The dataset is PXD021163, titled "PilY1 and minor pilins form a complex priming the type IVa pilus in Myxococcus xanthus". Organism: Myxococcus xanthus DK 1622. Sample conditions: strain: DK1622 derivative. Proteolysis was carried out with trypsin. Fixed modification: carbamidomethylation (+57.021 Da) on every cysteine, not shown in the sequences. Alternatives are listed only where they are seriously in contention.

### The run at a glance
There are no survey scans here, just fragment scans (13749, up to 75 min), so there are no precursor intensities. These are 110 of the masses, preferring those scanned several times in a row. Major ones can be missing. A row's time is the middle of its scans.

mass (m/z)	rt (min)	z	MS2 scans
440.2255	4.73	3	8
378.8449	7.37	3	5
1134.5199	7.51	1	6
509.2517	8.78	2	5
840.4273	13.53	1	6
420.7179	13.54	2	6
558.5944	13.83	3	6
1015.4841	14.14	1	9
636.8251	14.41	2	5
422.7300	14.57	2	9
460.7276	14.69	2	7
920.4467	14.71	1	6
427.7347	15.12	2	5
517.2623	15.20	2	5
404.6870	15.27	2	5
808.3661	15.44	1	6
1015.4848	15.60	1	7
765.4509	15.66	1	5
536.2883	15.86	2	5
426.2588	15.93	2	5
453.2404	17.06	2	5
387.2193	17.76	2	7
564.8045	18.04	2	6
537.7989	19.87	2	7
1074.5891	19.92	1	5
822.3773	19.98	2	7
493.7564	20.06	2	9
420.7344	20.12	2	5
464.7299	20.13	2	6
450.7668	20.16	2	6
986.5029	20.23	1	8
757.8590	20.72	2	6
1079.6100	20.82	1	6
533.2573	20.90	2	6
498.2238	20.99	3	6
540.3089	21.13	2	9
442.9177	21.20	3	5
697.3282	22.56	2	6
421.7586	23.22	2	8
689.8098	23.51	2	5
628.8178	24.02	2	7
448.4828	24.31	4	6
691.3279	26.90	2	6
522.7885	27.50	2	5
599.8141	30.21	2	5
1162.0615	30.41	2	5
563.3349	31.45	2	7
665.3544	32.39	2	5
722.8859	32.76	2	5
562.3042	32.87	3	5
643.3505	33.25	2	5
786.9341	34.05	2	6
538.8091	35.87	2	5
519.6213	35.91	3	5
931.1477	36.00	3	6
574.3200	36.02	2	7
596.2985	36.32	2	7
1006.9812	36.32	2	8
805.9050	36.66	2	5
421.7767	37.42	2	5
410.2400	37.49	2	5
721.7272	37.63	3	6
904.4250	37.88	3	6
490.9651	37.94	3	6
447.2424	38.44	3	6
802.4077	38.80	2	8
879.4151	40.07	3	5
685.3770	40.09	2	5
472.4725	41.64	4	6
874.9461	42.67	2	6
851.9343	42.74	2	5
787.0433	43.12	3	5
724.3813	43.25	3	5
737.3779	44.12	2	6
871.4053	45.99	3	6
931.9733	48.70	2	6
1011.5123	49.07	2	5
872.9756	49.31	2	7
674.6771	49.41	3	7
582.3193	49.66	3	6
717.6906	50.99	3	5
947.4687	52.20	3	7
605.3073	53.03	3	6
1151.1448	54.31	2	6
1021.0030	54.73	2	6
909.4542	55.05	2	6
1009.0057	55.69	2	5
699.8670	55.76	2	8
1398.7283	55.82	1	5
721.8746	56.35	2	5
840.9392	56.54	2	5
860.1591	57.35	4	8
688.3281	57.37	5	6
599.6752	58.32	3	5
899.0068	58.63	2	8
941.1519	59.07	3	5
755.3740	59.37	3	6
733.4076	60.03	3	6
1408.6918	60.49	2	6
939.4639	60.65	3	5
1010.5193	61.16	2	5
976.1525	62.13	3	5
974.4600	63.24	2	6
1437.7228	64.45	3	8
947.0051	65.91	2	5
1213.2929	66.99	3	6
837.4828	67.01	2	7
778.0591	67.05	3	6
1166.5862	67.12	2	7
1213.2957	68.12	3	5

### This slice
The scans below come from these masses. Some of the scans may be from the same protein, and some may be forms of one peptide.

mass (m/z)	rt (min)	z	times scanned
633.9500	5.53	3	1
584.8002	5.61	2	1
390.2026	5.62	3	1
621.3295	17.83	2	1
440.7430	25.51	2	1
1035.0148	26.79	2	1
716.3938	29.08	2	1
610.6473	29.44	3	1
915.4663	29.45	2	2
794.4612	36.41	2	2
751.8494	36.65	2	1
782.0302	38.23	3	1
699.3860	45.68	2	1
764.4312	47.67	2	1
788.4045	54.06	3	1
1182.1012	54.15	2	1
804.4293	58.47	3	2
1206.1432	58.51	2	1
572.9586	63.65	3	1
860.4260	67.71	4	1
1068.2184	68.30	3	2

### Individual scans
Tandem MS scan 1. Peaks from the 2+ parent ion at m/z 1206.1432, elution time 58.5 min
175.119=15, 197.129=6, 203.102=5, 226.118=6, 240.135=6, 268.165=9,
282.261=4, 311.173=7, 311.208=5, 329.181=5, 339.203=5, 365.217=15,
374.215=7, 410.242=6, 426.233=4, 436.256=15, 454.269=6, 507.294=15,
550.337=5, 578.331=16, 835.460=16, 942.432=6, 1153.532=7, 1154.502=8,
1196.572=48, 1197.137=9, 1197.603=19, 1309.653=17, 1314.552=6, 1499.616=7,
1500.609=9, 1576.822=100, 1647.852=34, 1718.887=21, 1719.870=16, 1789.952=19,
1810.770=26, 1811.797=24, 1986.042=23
Leading candidate: EKPAPVAAAPAVLPGPVTYFMER
Probability: 90%
From: Lipoprotein (MXAN_1539, Q1DC33)
Matched peaks: 175.119 [y1] | 197.129 [internal PV] | 240.135 [b2-H2O] | 268.165 [internal APV] | 311.173 [internal AAAP] | 339.203 [internal APVA] | 365.217 [internal PAPV] | 426.233 [b4] | 436.256 [internal PAPVA] | 507.294 [internal PAPVAA] | 835.460 [b9] | 1196.572 [y10] | 1197.137 [p-H2O++] | 1309.653 [y11] | 1576.822 [y14] | 1647.852 [y15] | 1718.887 [y16] | 1986.042 [y19]

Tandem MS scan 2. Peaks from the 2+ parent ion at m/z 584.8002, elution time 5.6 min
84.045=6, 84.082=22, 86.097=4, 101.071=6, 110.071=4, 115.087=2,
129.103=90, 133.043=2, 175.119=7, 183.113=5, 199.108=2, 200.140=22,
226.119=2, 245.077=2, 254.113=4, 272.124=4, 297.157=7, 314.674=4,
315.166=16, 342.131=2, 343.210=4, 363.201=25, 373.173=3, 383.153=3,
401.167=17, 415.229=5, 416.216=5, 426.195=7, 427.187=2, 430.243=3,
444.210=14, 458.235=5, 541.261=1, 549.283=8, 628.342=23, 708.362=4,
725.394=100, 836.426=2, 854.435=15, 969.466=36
Leading candidate: AKDEPPTSPAR
Probability: 99%
From: Lipoprotein (MXAN_1539, Q1DC33)
Matched peaks: 84.045 [imm. E-H2O] | 84.082 [imm. K-NH3] | 175.119 [y1] | 183.113 [b2-NH3] | 199.108 [internal PT] | 200.140 [b2] | 245.077 [internal DE] | 297.157 [b3-H2O] | 314.674 [y6++] | 315.166 [b3] | 342.131 [internal DEP] | 343.210 [y3] | 363.201 [y7++] | 373.173 [internal KDE] | 416.216 [a4] | 426.195 [b4-H2O] | 427.187 [b4-NH3] | 430.243 [y4] | 444.210 [b4] | 541.261 [b5] | 549.283 [y10++] | 628.342 [y6] | 708.362 [y7-NH3] | 725.394 [y7] | 836.426 [y8-H2O] | 854.435 [y8] | 969.466 [y9]

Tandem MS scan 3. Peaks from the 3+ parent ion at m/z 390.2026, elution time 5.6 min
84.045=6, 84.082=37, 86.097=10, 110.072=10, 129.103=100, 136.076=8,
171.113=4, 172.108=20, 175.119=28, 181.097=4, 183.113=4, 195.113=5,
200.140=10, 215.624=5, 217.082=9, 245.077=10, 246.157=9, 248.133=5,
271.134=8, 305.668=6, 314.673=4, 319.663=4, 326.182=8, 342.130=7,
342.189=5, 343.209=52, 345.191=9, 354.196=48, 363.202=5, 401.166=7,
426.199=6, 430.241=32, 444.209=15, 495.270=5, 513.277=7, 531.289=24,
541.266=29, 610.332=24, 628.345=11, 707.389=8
Same neutral mass as scan 2, in a different charge state and at about the same time. The peaks in common include scan 2's b4, b5, y1, y3, y4, y6, y6++ and y7++.
Leading candidate: AKDEPPTSPAR
Probability: 95%
From: Lipoprotein (MXAN_1539, Q1DC33)
Matched peaks: 84.045 [imm. E-H2O] | 84.082 [imm. K-NH3] | 172.108 [y3++] | 175.119 [y1] | 183.113 [b2-NH3] | 195.113 [internal PP] | 200.140 [b2] | 215.624 [y4++] | 217.082 [internal DE-CO] | 245.077 [internal DE] | 246.157 [y2] | 271.134 [b5++] | 305.668 [y6-H2O++] | 314.673 [y6++] | 319.663 [b6++] | 326.182 [y3-NH3] | 342.130 [internal DEP] | 343.209 [y3] | 354.196 [y7-H2O++] | 363.202 [y7++] | 426.199 [b4-H2O] | 430.241 [y4] | 444.209 [b4] | 513.277 [y5-H2O] | 531.289 [y5] | 541.266 [b5] | 610.332 [y6-H2O] | 628.345 [y6] | 707.389 [y7-H2O]

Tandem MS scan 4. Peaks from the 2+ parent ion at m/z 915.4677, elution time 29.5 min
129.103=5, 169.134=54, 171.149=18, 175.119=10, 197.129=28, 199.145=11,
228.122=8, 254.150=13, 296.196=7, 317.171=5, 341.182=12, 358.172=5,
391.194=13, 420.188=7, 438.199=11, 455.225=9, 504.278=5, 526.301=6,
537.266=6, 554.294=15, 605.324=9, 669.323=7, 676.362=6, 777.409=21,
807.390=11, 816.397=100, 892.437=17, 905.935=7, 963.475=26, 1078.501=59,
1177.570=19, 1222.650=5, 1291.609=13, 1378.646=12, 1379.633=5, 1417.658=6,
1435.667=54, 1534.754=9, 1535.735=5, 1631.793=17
Leading candidate: VVPVGSNVDADTATLSER
Probability: 99%
From: Lipoprotein (MXAN_1539, Q1DC33)
Matched peaks: 169.134 [internal VP-CO] | 171.149 [a2] | 175.119 [y1] | 197.129 [internal VP] | 199.145 [b2] | 254.150 [internal PVG] | 296.196 [b3] | 341.182 [internal PVGS] | 358.172 [internal VGSN] | 391.194 [y3] | 455.225 [internal PVGSN] | 504.278 [y4] | 554.294 [internal PVGSNV] | 605.324 [y5] | 676.362 [y6] | 777.409 [y7] | 807.390 [y16-H2O++] | 816.397 [y16++] | 892.437 [y8] | 963.475 [y9] | 1078.501 [y10] | 1177.570 [y11] | 1291.609 [y12] | 1378.646 [y13] | 1417.658 [y14-H2O] | 1435.667 [y14] | 1631.793 [y16]

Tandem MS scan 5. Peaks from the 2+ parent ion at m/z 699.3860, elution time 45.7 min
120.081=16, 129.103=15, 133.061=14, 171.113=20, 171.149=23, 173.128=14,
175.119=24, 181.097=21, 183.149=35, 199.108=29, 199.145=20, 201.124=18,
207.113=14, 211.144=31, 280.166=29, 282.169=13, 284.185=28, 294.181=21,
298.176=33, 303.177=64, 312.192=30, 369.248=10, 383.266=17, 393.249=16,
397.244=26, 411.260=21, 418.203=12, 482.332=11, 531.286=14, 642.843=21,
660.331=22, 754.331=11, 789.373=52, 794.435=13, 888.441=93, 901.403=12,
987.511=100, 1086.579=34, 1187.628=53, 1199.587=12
Leading candidate: LPTVVVEELDGAR
Probability: 99%
From: Water stress and hypersensitive response domain-containing protein (MXAN_1312, Q1DCQ4)
Matched peaks: 171.113 [internal PT-CO] | 171.149 [internal VV-CO] | 173.128 [internal TV-CO] | 175.119 [y1] | 181.097 [internal PT-H2O] | 183.149 [a2] | 199.108 [internal PT] | 199.145 [internal VV] | 201.124 [internal TV] | 211.144 [b2] | 280.166 [internal PTV-H2O] | 294.181 [b3-H2O] | 298.176 [internal PTV] | 303.177 [y3] | 312.192 [b3] | 383.266 [a4] | 393.249 [b4-H2O] | 397.244 [internal PTVV] | 411.260 [b4] | 418.203 [y4] | 531.286 [y5] | 642.843 [y12++] | 660.331 [y6] | 789.373 [y7] | 888.441 [y8] | 987.511 [y9] | 1086.579 [y10] | 1187.628 [y11]

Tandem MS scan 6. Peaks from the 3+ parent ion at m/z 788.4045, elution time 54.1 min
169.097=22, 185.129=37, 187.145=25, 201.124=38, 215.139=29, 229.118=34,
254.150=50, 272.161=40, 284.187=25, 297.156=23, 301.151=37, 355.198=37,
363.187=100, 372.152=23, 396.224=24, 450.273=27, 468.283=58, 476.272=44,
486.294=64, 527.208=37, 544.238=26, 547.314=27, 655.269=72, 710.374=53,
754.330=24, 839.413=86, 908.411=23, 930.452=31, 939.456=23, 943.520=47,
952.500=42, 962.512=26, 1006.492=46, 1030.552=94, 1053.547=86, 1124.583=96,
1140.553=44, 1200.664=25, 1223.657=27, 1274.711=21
Leading candidate: LASLTPADGGEQVATLEYAISEK
Probability: 99%
From: Lipoprotein (MXAN_1539, Q1DC33)
Matched peaks: 169.097 [internal PA] | 185.129 [b2] | 187.145 [internal LT-CO] | 201.124 [internal SL] | 215.139 [internal LT] | 254.150 [b3-H2O] | 272.161 [b3] | 363.187 [y3] | 372.152 [internal GGEQ] | 468.283 [b5-H2O] | 476.272 [y4] | 486.294 [b5] | 527.208 [internal PADGGE] | 547.314 [y5] | 710.374 [y6] | 839.413 [y7] | 930.452 [y18-H2O++] | 939.456 [y18++] | 952.500 [y8] | 1053.547 [y9] | 1124.583 [y10] | 1140.553 [b12] | 1223.657 [y11]

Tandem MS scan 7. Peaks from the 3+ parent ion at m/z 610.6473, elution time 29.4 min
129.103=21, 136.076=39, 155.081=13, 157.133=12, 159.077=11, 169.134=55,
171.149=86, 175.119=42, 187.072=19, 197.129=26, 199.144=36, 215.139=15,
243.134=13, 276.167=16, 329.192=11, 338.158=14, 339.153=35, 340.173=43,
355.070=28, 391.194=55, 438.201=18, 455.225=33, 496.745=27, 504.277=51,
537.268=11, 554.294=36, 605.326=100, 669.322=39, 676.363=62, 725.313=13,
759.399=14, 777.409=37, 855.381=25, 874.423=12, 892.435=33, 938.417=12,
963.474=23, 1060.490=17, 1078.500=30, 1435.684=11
Same neutral mass as scan 4, in a different charge state and at about the same time. Shared peaks include that scan's y3, y4, y5, y6, y7, y8, y9 and y10.
Leading candidate: VVPVGSNVDADTATLSER
Probability: 99%
From: Lipoprotein (MXAN_1539, Q1DC33)
Matched peaks: 159.077 [internal DA-CO] | 169.134 [internal VP-CO] | 171.149 [a2] | 175.119 [y1] | 187.072 [internal DA] | 197.129 [internal VP] | 199.144 [b2] | 215.139 [internal TL] | 391.194 [y3] | 455.225 [internal PVGSN] | 504.277 [y4] | 554.294 [internal PVGSNV] | 605.326 [y5] | 676.363 [y6] | 759.399 [y7-H2O] | 777.409 [y7] | 874.423 [y8-H2O] | 892.435 [y8] | 963.474 [y9] | 1060.490 [y10-H2O] | 1078.500 [y10]

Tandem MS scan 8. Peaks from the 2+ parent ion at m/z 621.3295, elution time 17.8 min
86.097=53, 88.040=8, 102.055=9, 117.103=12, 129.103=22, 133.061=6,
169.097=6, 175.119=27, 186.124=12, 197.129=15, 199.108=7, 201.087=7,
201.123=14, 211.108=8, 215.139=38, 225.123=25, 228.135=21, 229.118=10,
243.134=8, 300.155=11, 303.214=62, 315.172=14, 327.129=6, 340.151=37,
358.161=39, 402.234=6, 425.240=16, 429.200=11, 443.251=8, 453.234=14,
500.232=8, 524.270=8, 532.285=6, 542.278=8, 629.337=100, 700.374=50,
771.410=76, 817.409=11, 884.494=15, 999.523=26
Leading candidate: ELDIAAPGGDKR
Probability: 99%
From: Peptidase, S8A (Subtilisin) subfamily (MXAN_3285, Q1D789)
Matched peaks: 86.097 [imm. L/I] | 88.040 [imm. D] | 102.055 [a1] | 169.097 [internal AP] | 175.119 [y1] | 201.123 [internal LD-CO] | 215.139 [a2] | 225.123 [b2-H2O] | 229.118 [internal LD] | 243.134 [b2] | 300.155 [internal DIA] | 303.214 [y2] | 315.172 [y6++] | 327.129 [internal PGGD] | 340.151 [b3-H2O] | 358.161 [b3] | 453.234 [b4-H2O] | 524.270 [b5-H2O] | 532.285 [y5] | 542.278 [b5] | 629.337 [y6] | 700.374 [y7] | 771.410 [y8] | 884.494 [y9] | 999.523 [y10]

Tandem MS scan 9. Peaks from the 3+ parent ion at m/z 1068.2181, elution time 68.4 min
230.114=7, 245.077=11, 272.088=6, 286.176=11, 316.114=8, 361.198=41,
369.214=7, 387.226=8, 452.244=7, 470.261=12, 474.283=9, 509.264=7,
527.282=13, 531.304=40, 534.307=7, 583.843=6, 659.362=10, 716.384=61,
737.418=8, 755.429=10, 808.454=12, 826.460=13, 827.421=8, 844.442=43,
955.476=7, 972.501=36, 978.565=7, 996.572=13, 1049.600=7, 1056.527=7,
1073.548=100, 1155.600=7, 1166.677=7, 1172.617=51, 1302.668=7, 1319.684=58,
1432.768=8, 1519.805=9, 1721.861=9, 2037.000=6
Leading candidate: TLATTGPIAGLAVDEASDSLFVTQQGQGLWR
Probability: 99%
From: Phytase (MXAN_5326, Q1D1J7)
Matched peaks: 230.114 [internal TQ] | 245.077 [internal DE] | 286.176 [b3] | 316.114 [internal DEA] | 361.198 [y2] | 369.214 [b4-H2O] | 387.226 [b4] | 470.261 [b5-H2O] | 474.283 [y3] | 527.282 [b6-H2O] | 531.304 [y4] | 659.362 [y5] | 716.384 [y6] | 737.418 [b8-H2O] | 755.429 [b8] | 808.454 [b9-H2O] | 826.460 [b9] | 827.421 [y7-NH3] | 844.442 [y7] | 955.476 [y8-NH3] | 972.501 [y8] | 978.565 [b11-H2O] | 996.572 [b11] | 1049.600 [b12-H2O] | 1056.527 [y9-NH3] | 1073.548 [y9] | 1155.600 [y10-NH3] | 1166.677 [b13] | 1172.617 [y10] | 1302.668 [y11-NH3] | 1319.684 [y11] | 1432.768 [y12] | 1519.805 [y13] | 1721.861 [y15]

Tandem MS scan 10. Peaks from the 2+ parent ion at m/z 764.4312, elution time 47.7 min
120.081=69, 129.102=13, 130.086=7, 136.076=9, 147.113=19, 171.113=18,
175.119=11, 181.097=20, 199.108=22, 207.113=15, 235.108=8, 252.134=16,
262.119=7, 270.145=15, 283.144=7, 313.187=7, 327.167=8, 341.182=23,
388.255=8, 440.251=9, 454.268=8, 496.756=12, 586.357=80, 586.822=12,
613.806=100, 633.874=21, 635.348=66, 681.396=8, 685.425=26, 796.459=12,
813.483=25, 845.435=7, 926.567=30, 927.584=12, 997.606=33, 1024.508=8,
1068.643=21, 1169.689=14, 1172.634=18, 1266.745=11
Leading candidate: GGFPTAALQVPTGALK
Probability: 99%
From: Lipoprotein (MXAN_1539, Q1DC33)
Matched peaks: 120.081 [imm. F] | 129.102 [y1-H2O] | 130.086 [y1-NH3] | 147.113 [y1] | 171.113 [internal PT-CO] | 181.097 [internal PT-H2O] | 199.108 [internal PT] | 252.134 [internal PTA-H2O] | 262.119 [b3] | 270.145 [internal PTA] | 313.187 [internal ALQ] | 327.167 [internal PTGA] | 341.182 [internal PTAA] | 388.255 [y4] | 440.251 [internal PTGAL] | 454.268 [internal PTAAL] | 586.357 [y6] | 633.874 [y13++] | 685.425 [y7] | 796.459 [y8-NH3] | 813.483 [y8] | 926.567 [y9] | 997.606 [y10] | 1068.643 [y11] | 1169.689 [y12] | 1266.745 [y13]

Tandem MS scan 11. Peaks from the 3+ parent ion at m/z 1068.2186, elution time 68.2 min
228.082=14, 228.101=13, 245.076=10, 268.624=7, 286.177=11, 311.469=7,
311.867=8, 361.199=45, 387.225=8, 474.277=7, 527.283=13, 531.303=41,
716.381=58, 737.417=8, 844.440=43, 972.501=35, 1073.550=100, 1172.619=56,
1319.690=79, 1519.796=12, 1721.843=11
Same precursor as scan 9 and at about the same time. Shared peaks include that scan's y6, y7, y8, y9, y10, y11, y13 and y15.
Leading candidate: TLATTGPIAGLAVDEASDSLFVTQQGQGLWR
Probability: 90%
From: Phytase (MXAN_5326, Q1D1J7)
Matched peaks: 245.076 [internal DE] | 286.177 [b3] | 361.199 [y2] | 387.225 [b4] | 474.277 [y3] | 527.283 [b6-H2O] | 531.303 [y4] | 716.381 [y6] | 737.417 [b8-H2O] | 844.440 [y7] | 972.501 [y8] | 1073.550 [y9] | 1172.619 [y10] | 1319.690 [y11] | 1519.796 [y13] | 1721.843 [y15]

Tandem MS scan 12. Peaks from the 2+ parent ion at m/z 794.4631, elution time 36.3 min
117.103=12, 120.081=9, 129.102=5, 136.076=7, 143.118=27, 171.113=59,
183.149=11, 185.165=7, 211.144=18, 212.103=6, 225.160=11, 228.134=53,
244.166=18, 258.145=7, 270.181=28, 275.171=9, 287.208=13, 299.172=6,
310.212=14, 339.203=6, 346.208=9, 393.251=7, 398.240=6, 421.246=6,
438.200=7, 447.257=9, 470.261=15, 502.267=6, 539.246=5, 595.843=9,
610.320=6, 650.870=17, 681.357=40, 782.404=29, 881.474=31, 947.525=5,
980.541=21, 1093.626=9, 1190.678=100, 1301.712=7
Leading candidate: AVVQPLVVTPNPEPK
Probability: 99%
From: Lipoprotein (MXAN_5331, Q1D1J2)
Matched peaks: 129.102 [y1-H2O] | 143.118 [a2] | 171.113 [b2] | 183.149 [internal PL-CO] | 211.144 [internal PL] | 212.103 [internal PN] | 228.134 [internal VQ] | 244.166 [y2] | 270.181 [b3] | 310.212 [internal PLV] | 339.203 [internal QPL] | 398.240 [b4] | 438.200 [internal PNPE] | 470.261 [y4] | 595.843 [y11++] | 650.870 [y12-H2O++] | 681.357 [y6] | 782.404 [y7] | 881.474 [y8] | 980.541 [y9] | 1093.626 [y10] | 1190.678 [y11] | 1301.712 [y12-NH3]

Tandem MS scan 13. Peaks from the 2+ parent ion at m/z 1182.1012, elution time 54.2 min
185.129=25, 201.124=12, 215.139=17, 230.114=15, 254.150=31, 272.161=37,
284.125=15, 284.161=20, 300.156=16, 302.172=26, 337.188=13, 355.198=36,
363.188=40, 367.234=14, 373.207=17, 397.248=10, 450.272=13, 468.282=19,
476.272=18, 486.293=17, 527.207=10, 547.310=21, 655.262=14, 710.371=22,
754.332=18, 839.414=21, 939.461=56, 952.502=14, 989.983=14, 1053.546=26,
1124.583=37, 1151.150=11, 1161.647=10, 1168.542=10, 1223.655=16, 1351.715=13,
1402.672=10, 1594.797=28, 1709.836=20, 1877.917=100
The same neutral mass as scan 6, in a different charge state and at about the same time. The peaks in common include scan 6's y5, y6, y7, y8, y9, y10, y11 and y18++.
Leading candidate: LASLTPADGGEQVATLEYAISEK
Probability: 99%
From: Lipoprotein (MXAN_1539, Q1DC33)
Matched peaks: 185.129 [b2] | 201.124 [internal SL] | 215.139 [internal LT] | 254.150 [b3-H2O] | 272.161 [b3] | 284.125 [internal PAD] | 284.161 [internal SLT-H2O] | 302.172 [internal SLT] | 363.188 [y3] | 367.234 [b4-H2O] | 373.207 [internal ASLT] | 468.282 [b5-H2O] | 476.272 [y4] | 486.293 [b5] | 527.207 [internal PADGGE] | 547.310 [y5] | 710.371 [y6] | 839.414 [y7] | 939.461 [y18++] | 952.502 [y8] | 989.983 [y19++] | 1053.546 [y9] | 1124.583 [y10] | 1223.655 [y11] | 1351.715 [y12] | 1594.797 [y15] | 1709.836 [y16] | 1877.917 [y18]

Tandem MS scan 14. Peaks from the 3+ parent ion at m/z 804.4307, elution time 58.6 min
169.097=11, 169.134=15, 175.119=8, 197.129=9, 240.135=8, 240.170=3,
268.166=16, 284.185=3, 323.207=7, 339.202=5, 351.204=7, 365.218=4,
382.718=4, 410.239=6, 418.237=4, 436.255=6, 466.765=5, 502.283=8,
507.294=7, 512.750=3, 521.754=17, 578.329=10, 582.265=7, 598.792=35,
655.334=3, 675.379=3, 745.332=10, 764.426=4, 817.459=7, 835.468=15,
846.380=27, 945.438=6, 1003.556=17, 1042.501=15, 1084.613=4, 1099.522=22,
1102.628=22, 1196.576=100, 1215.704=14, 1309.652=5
Same neutral mass as scan 1, in a different charge state and at about the same time. Shared peaks include that scan's b9, y1, y10 and y11.
Leading candidate: EKPAPVAAAPAVLPGPVTYFMER
Probability: 99%
From: Lipoprotein (MXAN_1539, Q1DC33)
Matched peaks: 169.097 [b3-H2O++] | 169.134 [internal PV-CO] | 175.119 [y1] | 197.129 [internal PV] | 240.135 [b2-H2O] | 268.166 [internal APV] | 339.202 [internal APVA] | 351.204 [internal PGPV] | 365.218 [internal PAPV] | 382.718 [b8++] | 410.239 [internal PVAAA] | 418.237 [b9++] | 436.255 [internal PAPVA] | 466.765 [b10++] | 502.283 [b11++] | 507.294 [internal PAPVAA] | 512.750 [y8-H2O++] | 521.754 [y8++] | 582.265 [y4] | 598.792 [y10++] | 655.334 [y11++] | 675.379 [b7-H2O] | 745.332 [y5] | 764.426 [b8] | 817.459 [b9-H2O] | 835.468 [b9] | 846.380 [y6] | 1003.556 [b11] | 1042.501 [y8] | 1084.613 [b12-H2O] | 1099.522 [y9] | 1102.628 [b12] | 1196.576 [y10] | 1215.704 [b13] | 1309.652 [y11]

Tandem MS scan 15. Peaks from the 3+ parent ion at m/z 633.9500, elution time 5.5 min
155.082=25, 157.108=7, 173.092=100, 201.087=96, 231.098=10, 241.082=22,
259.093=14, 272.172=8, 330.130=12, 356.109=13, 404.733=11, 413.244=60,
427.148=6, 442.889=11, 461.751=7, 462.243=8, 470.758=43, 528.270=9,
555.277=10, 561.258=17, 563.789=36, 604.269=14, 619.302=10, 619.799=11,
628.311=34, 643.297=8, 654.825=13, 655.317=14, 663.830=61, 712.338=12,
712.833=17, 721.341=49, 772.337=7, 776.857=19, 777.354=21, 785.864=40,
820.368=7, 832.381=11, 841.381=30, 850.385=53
Leading candidate: AEEEDAEADDSGRPRPR
Probability: 99%
From: Lipoprotein (MXAN_1539, Q1DC33)
Matched peaks: 157.108 [y1-H2O] | 173.092 [a2] | 201.087 [b2] | 231.098 [internal EE-CO] | 241.082 [internal EE-H2O] | 259.093 [internal EE] | 272.172 [y2] | 330.130 [b3] | 404.733 [y7-NH3++] | 413.244 [y7++] | 461.751 [y8-H2O++] | 462.243 [y8-NH3++] | 470.758 [y8++] | 528.270 [y9++] | 555.277 [y10-NH3++] | 563.789 [y10++] | 619.302 [y11-H2O++] | 619.799 [y11-NH3++] | 628.311 [y11++] | 654.825 [y12-H2O++] | 655.317 [y12-NH3++] | 663.830 [y12++] | 712.338 [y13-H2O++] | 712.833 [y13-NH3++] | 721.341 [y13++] | 776.857 [y14-H2O++] | 777.354 [y14-NH3++] | 785.864 [y14++] | 841.381 [y15-H2O++] | 850.385 [y15++]

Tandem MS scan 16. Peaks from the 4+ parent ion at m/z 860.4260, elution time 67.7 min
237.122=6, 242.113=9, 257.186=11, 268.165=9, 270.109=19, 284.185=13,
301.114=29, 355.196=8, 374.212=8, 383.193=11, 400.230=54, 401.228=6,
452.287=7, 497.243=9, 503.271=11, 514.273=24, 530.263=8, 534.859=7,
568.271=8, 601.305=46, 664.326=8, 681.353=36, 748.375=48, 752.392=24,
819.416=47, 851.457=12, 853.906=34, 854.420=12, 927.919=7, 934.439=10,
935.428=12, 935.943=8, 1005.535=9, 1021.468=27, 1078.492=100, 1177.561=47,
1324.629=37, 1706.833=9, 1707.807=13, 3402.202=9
Leading candidate: ANDPVALAVTASSLGTTYPDGLFVGSDAFSNPQR
Probability: 99%
From: Phytase (MXAN_5326, Q1D1J7)
Matched peaks: 268.165 [internal PVA] | 270.109 [internal PDG] | 301.114 [b3] | 383.193 [internal DPVA] | 400.230 [y3] | 452.287 [internal PVALA] | 497.243 [b5] | 514.273 [y4] | 530.263 [internal PDGLF] | 568.271 [b6] | 601.305 [y5] | 664.326 [b7-NH3] | 681.353 [b7] | 748.375 [y6] | 752.392 [b8] | 819.416 [y7] | 851.457 [b9] | 853.906 [y16++] | 934.439 [y8] | 1005.535 [b11-H2O] | 1021.468 [y9] | 1078.492 [y10] | 1177.561 [y11] | 1324.629 [y12] | 1706.833 [y16]

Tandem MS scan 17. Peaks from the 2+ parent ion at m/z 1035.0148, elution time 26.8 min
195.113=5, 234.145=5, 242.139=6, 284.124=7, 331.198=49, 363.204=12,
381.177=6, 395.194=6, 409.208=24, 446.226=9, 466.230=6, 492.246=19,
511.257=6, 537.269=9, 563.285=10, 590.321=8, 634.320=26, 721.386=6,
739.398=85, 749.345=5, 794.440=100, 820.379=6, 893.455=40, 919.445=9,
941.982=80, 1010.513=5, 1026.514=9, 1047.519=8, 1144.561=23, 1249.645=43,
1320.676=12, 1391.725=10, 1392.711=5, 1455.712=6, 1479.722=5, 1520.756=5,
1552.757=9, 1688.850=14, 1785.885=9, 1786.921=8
Leading candidate: DAPPPAEAAPAAAAEPPVDPSK
Probability: 99%
From: Lipoprotein (MXAN_1539, Q1DC33)
Matched peaks: 195.113 [internal PP] | 234.145 [y2] | 284.124 [b3] | 331.198 [y3] | 363.204 [internal APPP] | 381.177 [b4] | 395.194 [internal PPAE] | 409.208 [internal PPVD] | 446.226 [y4] | 466.230 [internal PPAEA] | 492.246 [internal PPPAE] | 537.269 [internal PPAEAA] | 563.285 [internal PPPAEA] | 721.386 [y7-H2O] | 739.398 [y7] | 749.345 [b8] | 820.379 [b9] | 893.455 [y19++] | 941.982 [y20++] | 1010.513 [y10] | 1026.514 [p-NH3++] | 1249.645 [y13] | 1320.676 [y14] | 1391.725 [y15] | 1520.756 [y16] | 1688.850 [y18] | 1785.885 [y19]

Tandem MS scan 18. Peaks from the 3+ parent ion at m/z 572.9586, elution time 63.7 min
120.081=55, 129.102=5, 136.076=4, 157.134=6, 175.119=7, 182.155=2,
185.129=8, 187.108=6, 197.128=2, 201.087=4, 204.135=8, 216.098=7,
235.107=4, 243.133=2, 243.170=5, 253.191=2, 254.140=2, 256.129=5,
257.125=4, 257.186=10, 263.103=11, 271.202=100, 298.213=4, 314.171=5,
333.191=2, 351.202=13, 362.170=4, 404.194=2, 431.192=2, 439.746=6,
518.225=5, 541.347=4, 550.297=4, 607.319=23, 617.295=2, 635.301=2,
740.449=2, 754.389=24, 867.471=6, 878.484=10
Leading candidate: FDVSSVSQLFGAQFGK
Probability: 99%
From: Lipoprotein (MXAN_5331, Q1D1J2)
Matched peaks: 120.081 [imm. F] | 129.102 [y1-H2O] | 187.108 [y2-NH3] | 204.135 [y2] | 216.098 [internal SQ] | 235.107 [a2] | 257.125 [internal GAQ] | 263.103 [b2] | 333.191 [y3-H2O] | 351.202 [y3] | 362.170 [b3] | 404.194 [internal FGAQ] | 431.192 [b4-H2O] | 518.225 [b5-H2O] | 550.297 [y5] | 607.319 [y6] | 617.295 [b6-H2O] | 635.301 [b6] | 754.389 [y7] | 867.471 [y8]

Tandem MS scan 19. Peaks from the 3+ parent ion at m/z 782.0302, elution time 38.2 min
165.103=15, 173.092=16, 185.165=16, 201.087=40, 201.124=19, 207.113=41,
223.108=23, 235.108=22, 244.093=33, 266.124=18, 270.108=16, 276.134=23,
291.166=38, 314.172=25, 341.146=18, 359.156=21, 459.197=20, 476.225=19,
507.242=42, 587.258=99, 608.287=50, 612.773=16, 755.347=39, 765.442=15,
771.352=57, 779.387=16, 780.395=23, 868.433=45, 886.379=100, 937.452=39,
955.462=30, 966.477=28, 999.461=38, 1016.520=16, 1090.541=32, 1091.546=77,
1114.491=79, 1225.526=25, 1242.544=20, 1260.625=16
Leading candidate: SYAHQPALSFQDLDYTSEGSK
Probability: 99%
From: Hydrolase, alpha/beta fold family (MXAN_0220, Q1DFS1)
Matched peaks: 201.124 [internal LS] | 207.113 [internal YA-CO] | 223.108 [a2] | 235.108 [internal YA] | 244.093 [internal QD] | 266.124 [internal HQ] | 276.134 [internal FQ] | 291.166 [y3] | 459.197 [b4] | 507.242 [y5] | 587.258 [b5] | 608.287 [y6] | 612.773 [y11-H2O++] | 755.347 [b7] | 771.352 [y7] | 868.433 [b8] | 886.379 [y8] | 937.452 [b9-H2O] | 955.462 [b9] | 999.461 [y9] | 1114.491 [y10] | 1225.526 [y11-NH3] | 1242.544 [y11]

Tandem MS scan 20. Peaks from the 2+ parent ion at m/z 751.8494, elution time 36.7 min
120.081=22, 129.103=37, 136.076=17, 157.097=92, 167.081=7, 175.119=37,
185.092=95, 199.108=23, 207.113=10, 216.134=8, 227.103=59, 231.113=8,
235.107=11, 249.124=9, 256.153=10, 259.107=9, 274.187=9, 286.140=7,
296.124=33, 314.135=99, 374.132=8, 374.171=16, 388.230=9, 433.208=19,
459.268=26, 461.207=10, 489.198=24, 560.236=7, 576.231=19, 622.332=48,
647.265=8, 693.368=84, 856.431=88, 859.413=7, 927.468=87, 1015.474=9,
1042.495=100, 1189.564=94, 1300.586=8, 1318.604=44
Leading candidate: SPEFDAYAYANVR
Probability: 99%
From: Hydrolase, alpha/beta fold family (MXAN_0220, Q1DFS1)
Matched peaks: 120.081 [imm. F] | 136.076 [imm. Y] | 157.097 [a2] | 167.081 [b2-H2O] | 175.119 [y1] | 185.092 [b2] | 199.108 [internal PE-CO] | 207.113 [internal AY-CO] | 227.103 [internal PE] | 235.107 [internal AY] | 274.187 [y2] | 286.140 [a3] | 296.124 [b3-H2O] | 314.135 [b3] | 374.171 [internal PEF] | 388.230 [y3] | 433.208 [a4] | 459.268 [y4] | 461.207 [b4] | 489.198 [internal PEFD] | 560.236 [internal PEFDA] | 576.231 [b5] | 622.332 [y5] | 647.265 [b6] | 693.368 [y6] | 856.431 [y7] | 927.468 [y8] | 1042.495 [y9] | 1189.564 [y10] | 1300.586 [y11-H2O] | 1318.604 [y11]

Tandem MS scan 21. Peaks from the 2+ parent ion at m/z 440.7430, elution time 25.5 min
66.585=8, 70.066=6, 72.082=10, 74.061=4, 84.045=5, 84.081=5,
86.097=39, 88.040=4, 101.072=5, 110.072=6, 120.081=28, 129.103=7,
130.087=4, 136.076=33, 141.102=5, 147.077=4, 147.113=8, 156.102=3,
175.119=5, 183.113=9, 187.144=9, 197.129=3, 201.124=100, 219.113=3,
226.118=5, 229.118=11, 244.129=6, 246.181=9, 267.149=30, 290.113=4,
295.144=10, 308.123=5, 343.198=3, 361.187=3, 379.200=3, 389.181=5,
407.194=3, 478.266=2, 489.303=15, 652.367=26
Leading candidate: DLYGSVVK
Probability: 98%
From: Membrane protein (MXAN_6083, Q1CZF5)
Matched peaks: 72.082 [imm. V] | 84.081 [imm. K-NH3] | 86.097 [imm. L/I] | 88.040 [a1] | 129.103 [y1-H2O] | 130.087 [y1-NH3] | 136.076 [imm. Y] | 147.113 [y1] | 201.124 [a2] | 226.118 [internal GSV-H2O] | 229.118 [b2] | 244.129 [internal GSV] | 246.181 [y2] | 290.113 [internal YGS-H2O] | 308.123 [internal YGS] | 343.198 [internal GSVV] | 407.194 [internal YGSV] | 489.303 [y5] | 652.367 [y6]

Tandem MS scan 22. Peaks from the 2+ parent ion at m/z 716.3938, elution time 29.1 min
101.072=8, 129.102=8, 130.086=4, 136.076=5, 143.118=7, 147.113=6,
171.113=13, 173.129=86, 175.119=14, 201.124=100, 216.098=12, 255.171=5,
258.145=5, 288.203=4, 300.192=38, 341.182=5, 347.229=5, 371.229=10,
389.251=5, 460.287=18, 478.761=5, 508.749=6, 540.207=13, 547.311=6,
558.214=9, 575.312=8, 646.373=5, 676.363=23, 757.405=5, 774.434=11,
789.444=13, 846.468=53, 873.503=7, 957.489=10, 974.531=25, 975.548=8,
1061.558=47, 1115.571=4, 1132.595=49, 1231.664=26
Leading candidate: TVVASQGLTDATLR
Probability: 99%
From: Water stress and hypersensitive response domain-containing protein (MXAN_1312, Q1DCQ4)
Matched peaks: 101.072 [imm. Q] | 143.118 [internal VA-CO] | 171.113 [internal VA] | 173.129 [a2] | 175.119 [y1] | 201.124 [b2] | 216.098 [internal SQ] | 258.145 [internal VAS] | 288.203 [y2] | 300.192 [b3] | 371.229 [b4] | 389.251 [y3] | 460.287 [y4] | 478.761 [y9-H2O++] | 575.312 [y5] | 676.363 [y6] | 789.444 [y7] | 846.468 [y8] | 974.531 [y9] | 1061.558 [y10] | 1115.571 [y11-NH3] | 1132.595 [y11] | 1231.664 [y12]

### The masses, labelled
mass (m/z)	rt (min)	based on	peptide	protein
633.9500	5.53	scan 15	AEEEDAEADDSGRPRPR	Lipoprotein (Q1DC33)
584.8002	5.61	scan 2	AKDEPPTSPAR	Lipoprotein (Q1DC33)
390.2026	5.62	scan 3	AKDEPPTSPAR	Lipoprotein (Q1DC33)
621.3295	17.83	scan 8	ELDIAAPGGDKR	Peptidase, S8A (Subtilisin) subfamily (Q1D789)
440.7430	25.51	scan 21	DLYGSVVK	Membrane protein (Q1CZF5)
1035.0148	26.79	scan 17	DAPPPAEAAPAAAAEPPVDPSK	Lipoprotein (Q1DC33)
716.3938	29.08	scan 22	TVVASQGLTDATLR	Water stress and hypersensitive response domain-containing protein (Q1DCQ4)
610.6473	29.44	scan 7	VVPVGSNVDADTATLSER	Lipoprotein (Q1DC33)
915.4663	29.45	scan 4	VVPVGSNVDADTATLSER	Lipoprotein (Q1DC33)
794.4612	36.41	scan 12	AVVQPLVVTPNPEPK	Lipoprotein (Q1D1J2)
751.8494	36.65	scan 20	SPEFDAYAYANVR	Hydrolase, alpha/beta fold family (Q1DFS1)
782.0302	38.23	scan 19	SYAHQPALSFQDLDYTSEGSK	Hydrolase, alpha/beta fold family (Q1DFS1)
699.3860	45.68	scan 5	LPTVVVEELDGAR	Water stress and hypersensitive response domain-containing protein (Q1DCQ4)
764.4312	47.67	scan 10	GGFPTAALQVPTGALK	Lipoprotein (Q1DC33)
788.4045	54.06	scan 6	LASLTPADGGEQVATLEYAISEK	Lipoprotein (Q1DC33)
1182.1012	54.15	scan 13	LASLTPADGGEQVATLEYAISEK	Lipoprotein (Q1DC33)
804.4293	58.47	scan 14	EKPAPVAAAPAVLPGPVTYFMER	Lipoprotein (Q1DC33)
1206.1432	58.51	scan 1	EKPAPVAAAPAVLPGPVTYFMER	Lipoprotein (Q1DC33)
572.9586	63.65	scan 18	FDVSSVSQLFGAQFGK	Lipoprotein (Q1D1J2)
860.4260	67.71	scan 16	ANDPVALAVTASSLGTTYPDGLFVGSDAFSNPQR	Phytase (Q1D1J7)
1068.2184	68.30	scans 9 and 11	TLATTGPIAGLAVDEASDSLFVTQQGQGLWR	Phytase (Q1D1J7)

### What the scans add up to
- Scans 1, 2, 3, 4, 6, 7, 10, 13, 14, 15 and 17: 7 peptides of Lipoprotein (MXAN_1539, Q1DC33). These scans cover residues 36-57, 101-123, 133-150, 211-233, 240-267 and 306-321 of its 341 residues.
- Scans 5 and 22: 2 peptides of Water stress and hypersensitive response domain-containing protein (MXAN_1312, Q1DCQ4). These scans cover residues 60-73 and 176-188 of its 298 residues.
- Scans 9, 11 and 16: 2 peptides of Phytase (MXAN_5326, Q1D1J7). These scans cover residues 188-218 and 295-328 of its 416 residues.
- Scans 12 and 18: 2 peptides of Lipoprotein (MXAN_5331, Q1D1J2). These scans cover residues 65-79 and 150-165 of its 184 residues.
- Scans 19 and 20: 2 peptides of Hydrolase, alpha/beta fold family (MXAN_0220, Q1DFS1). These scans cover residues 24-44 and 242-254 of its 396 residues.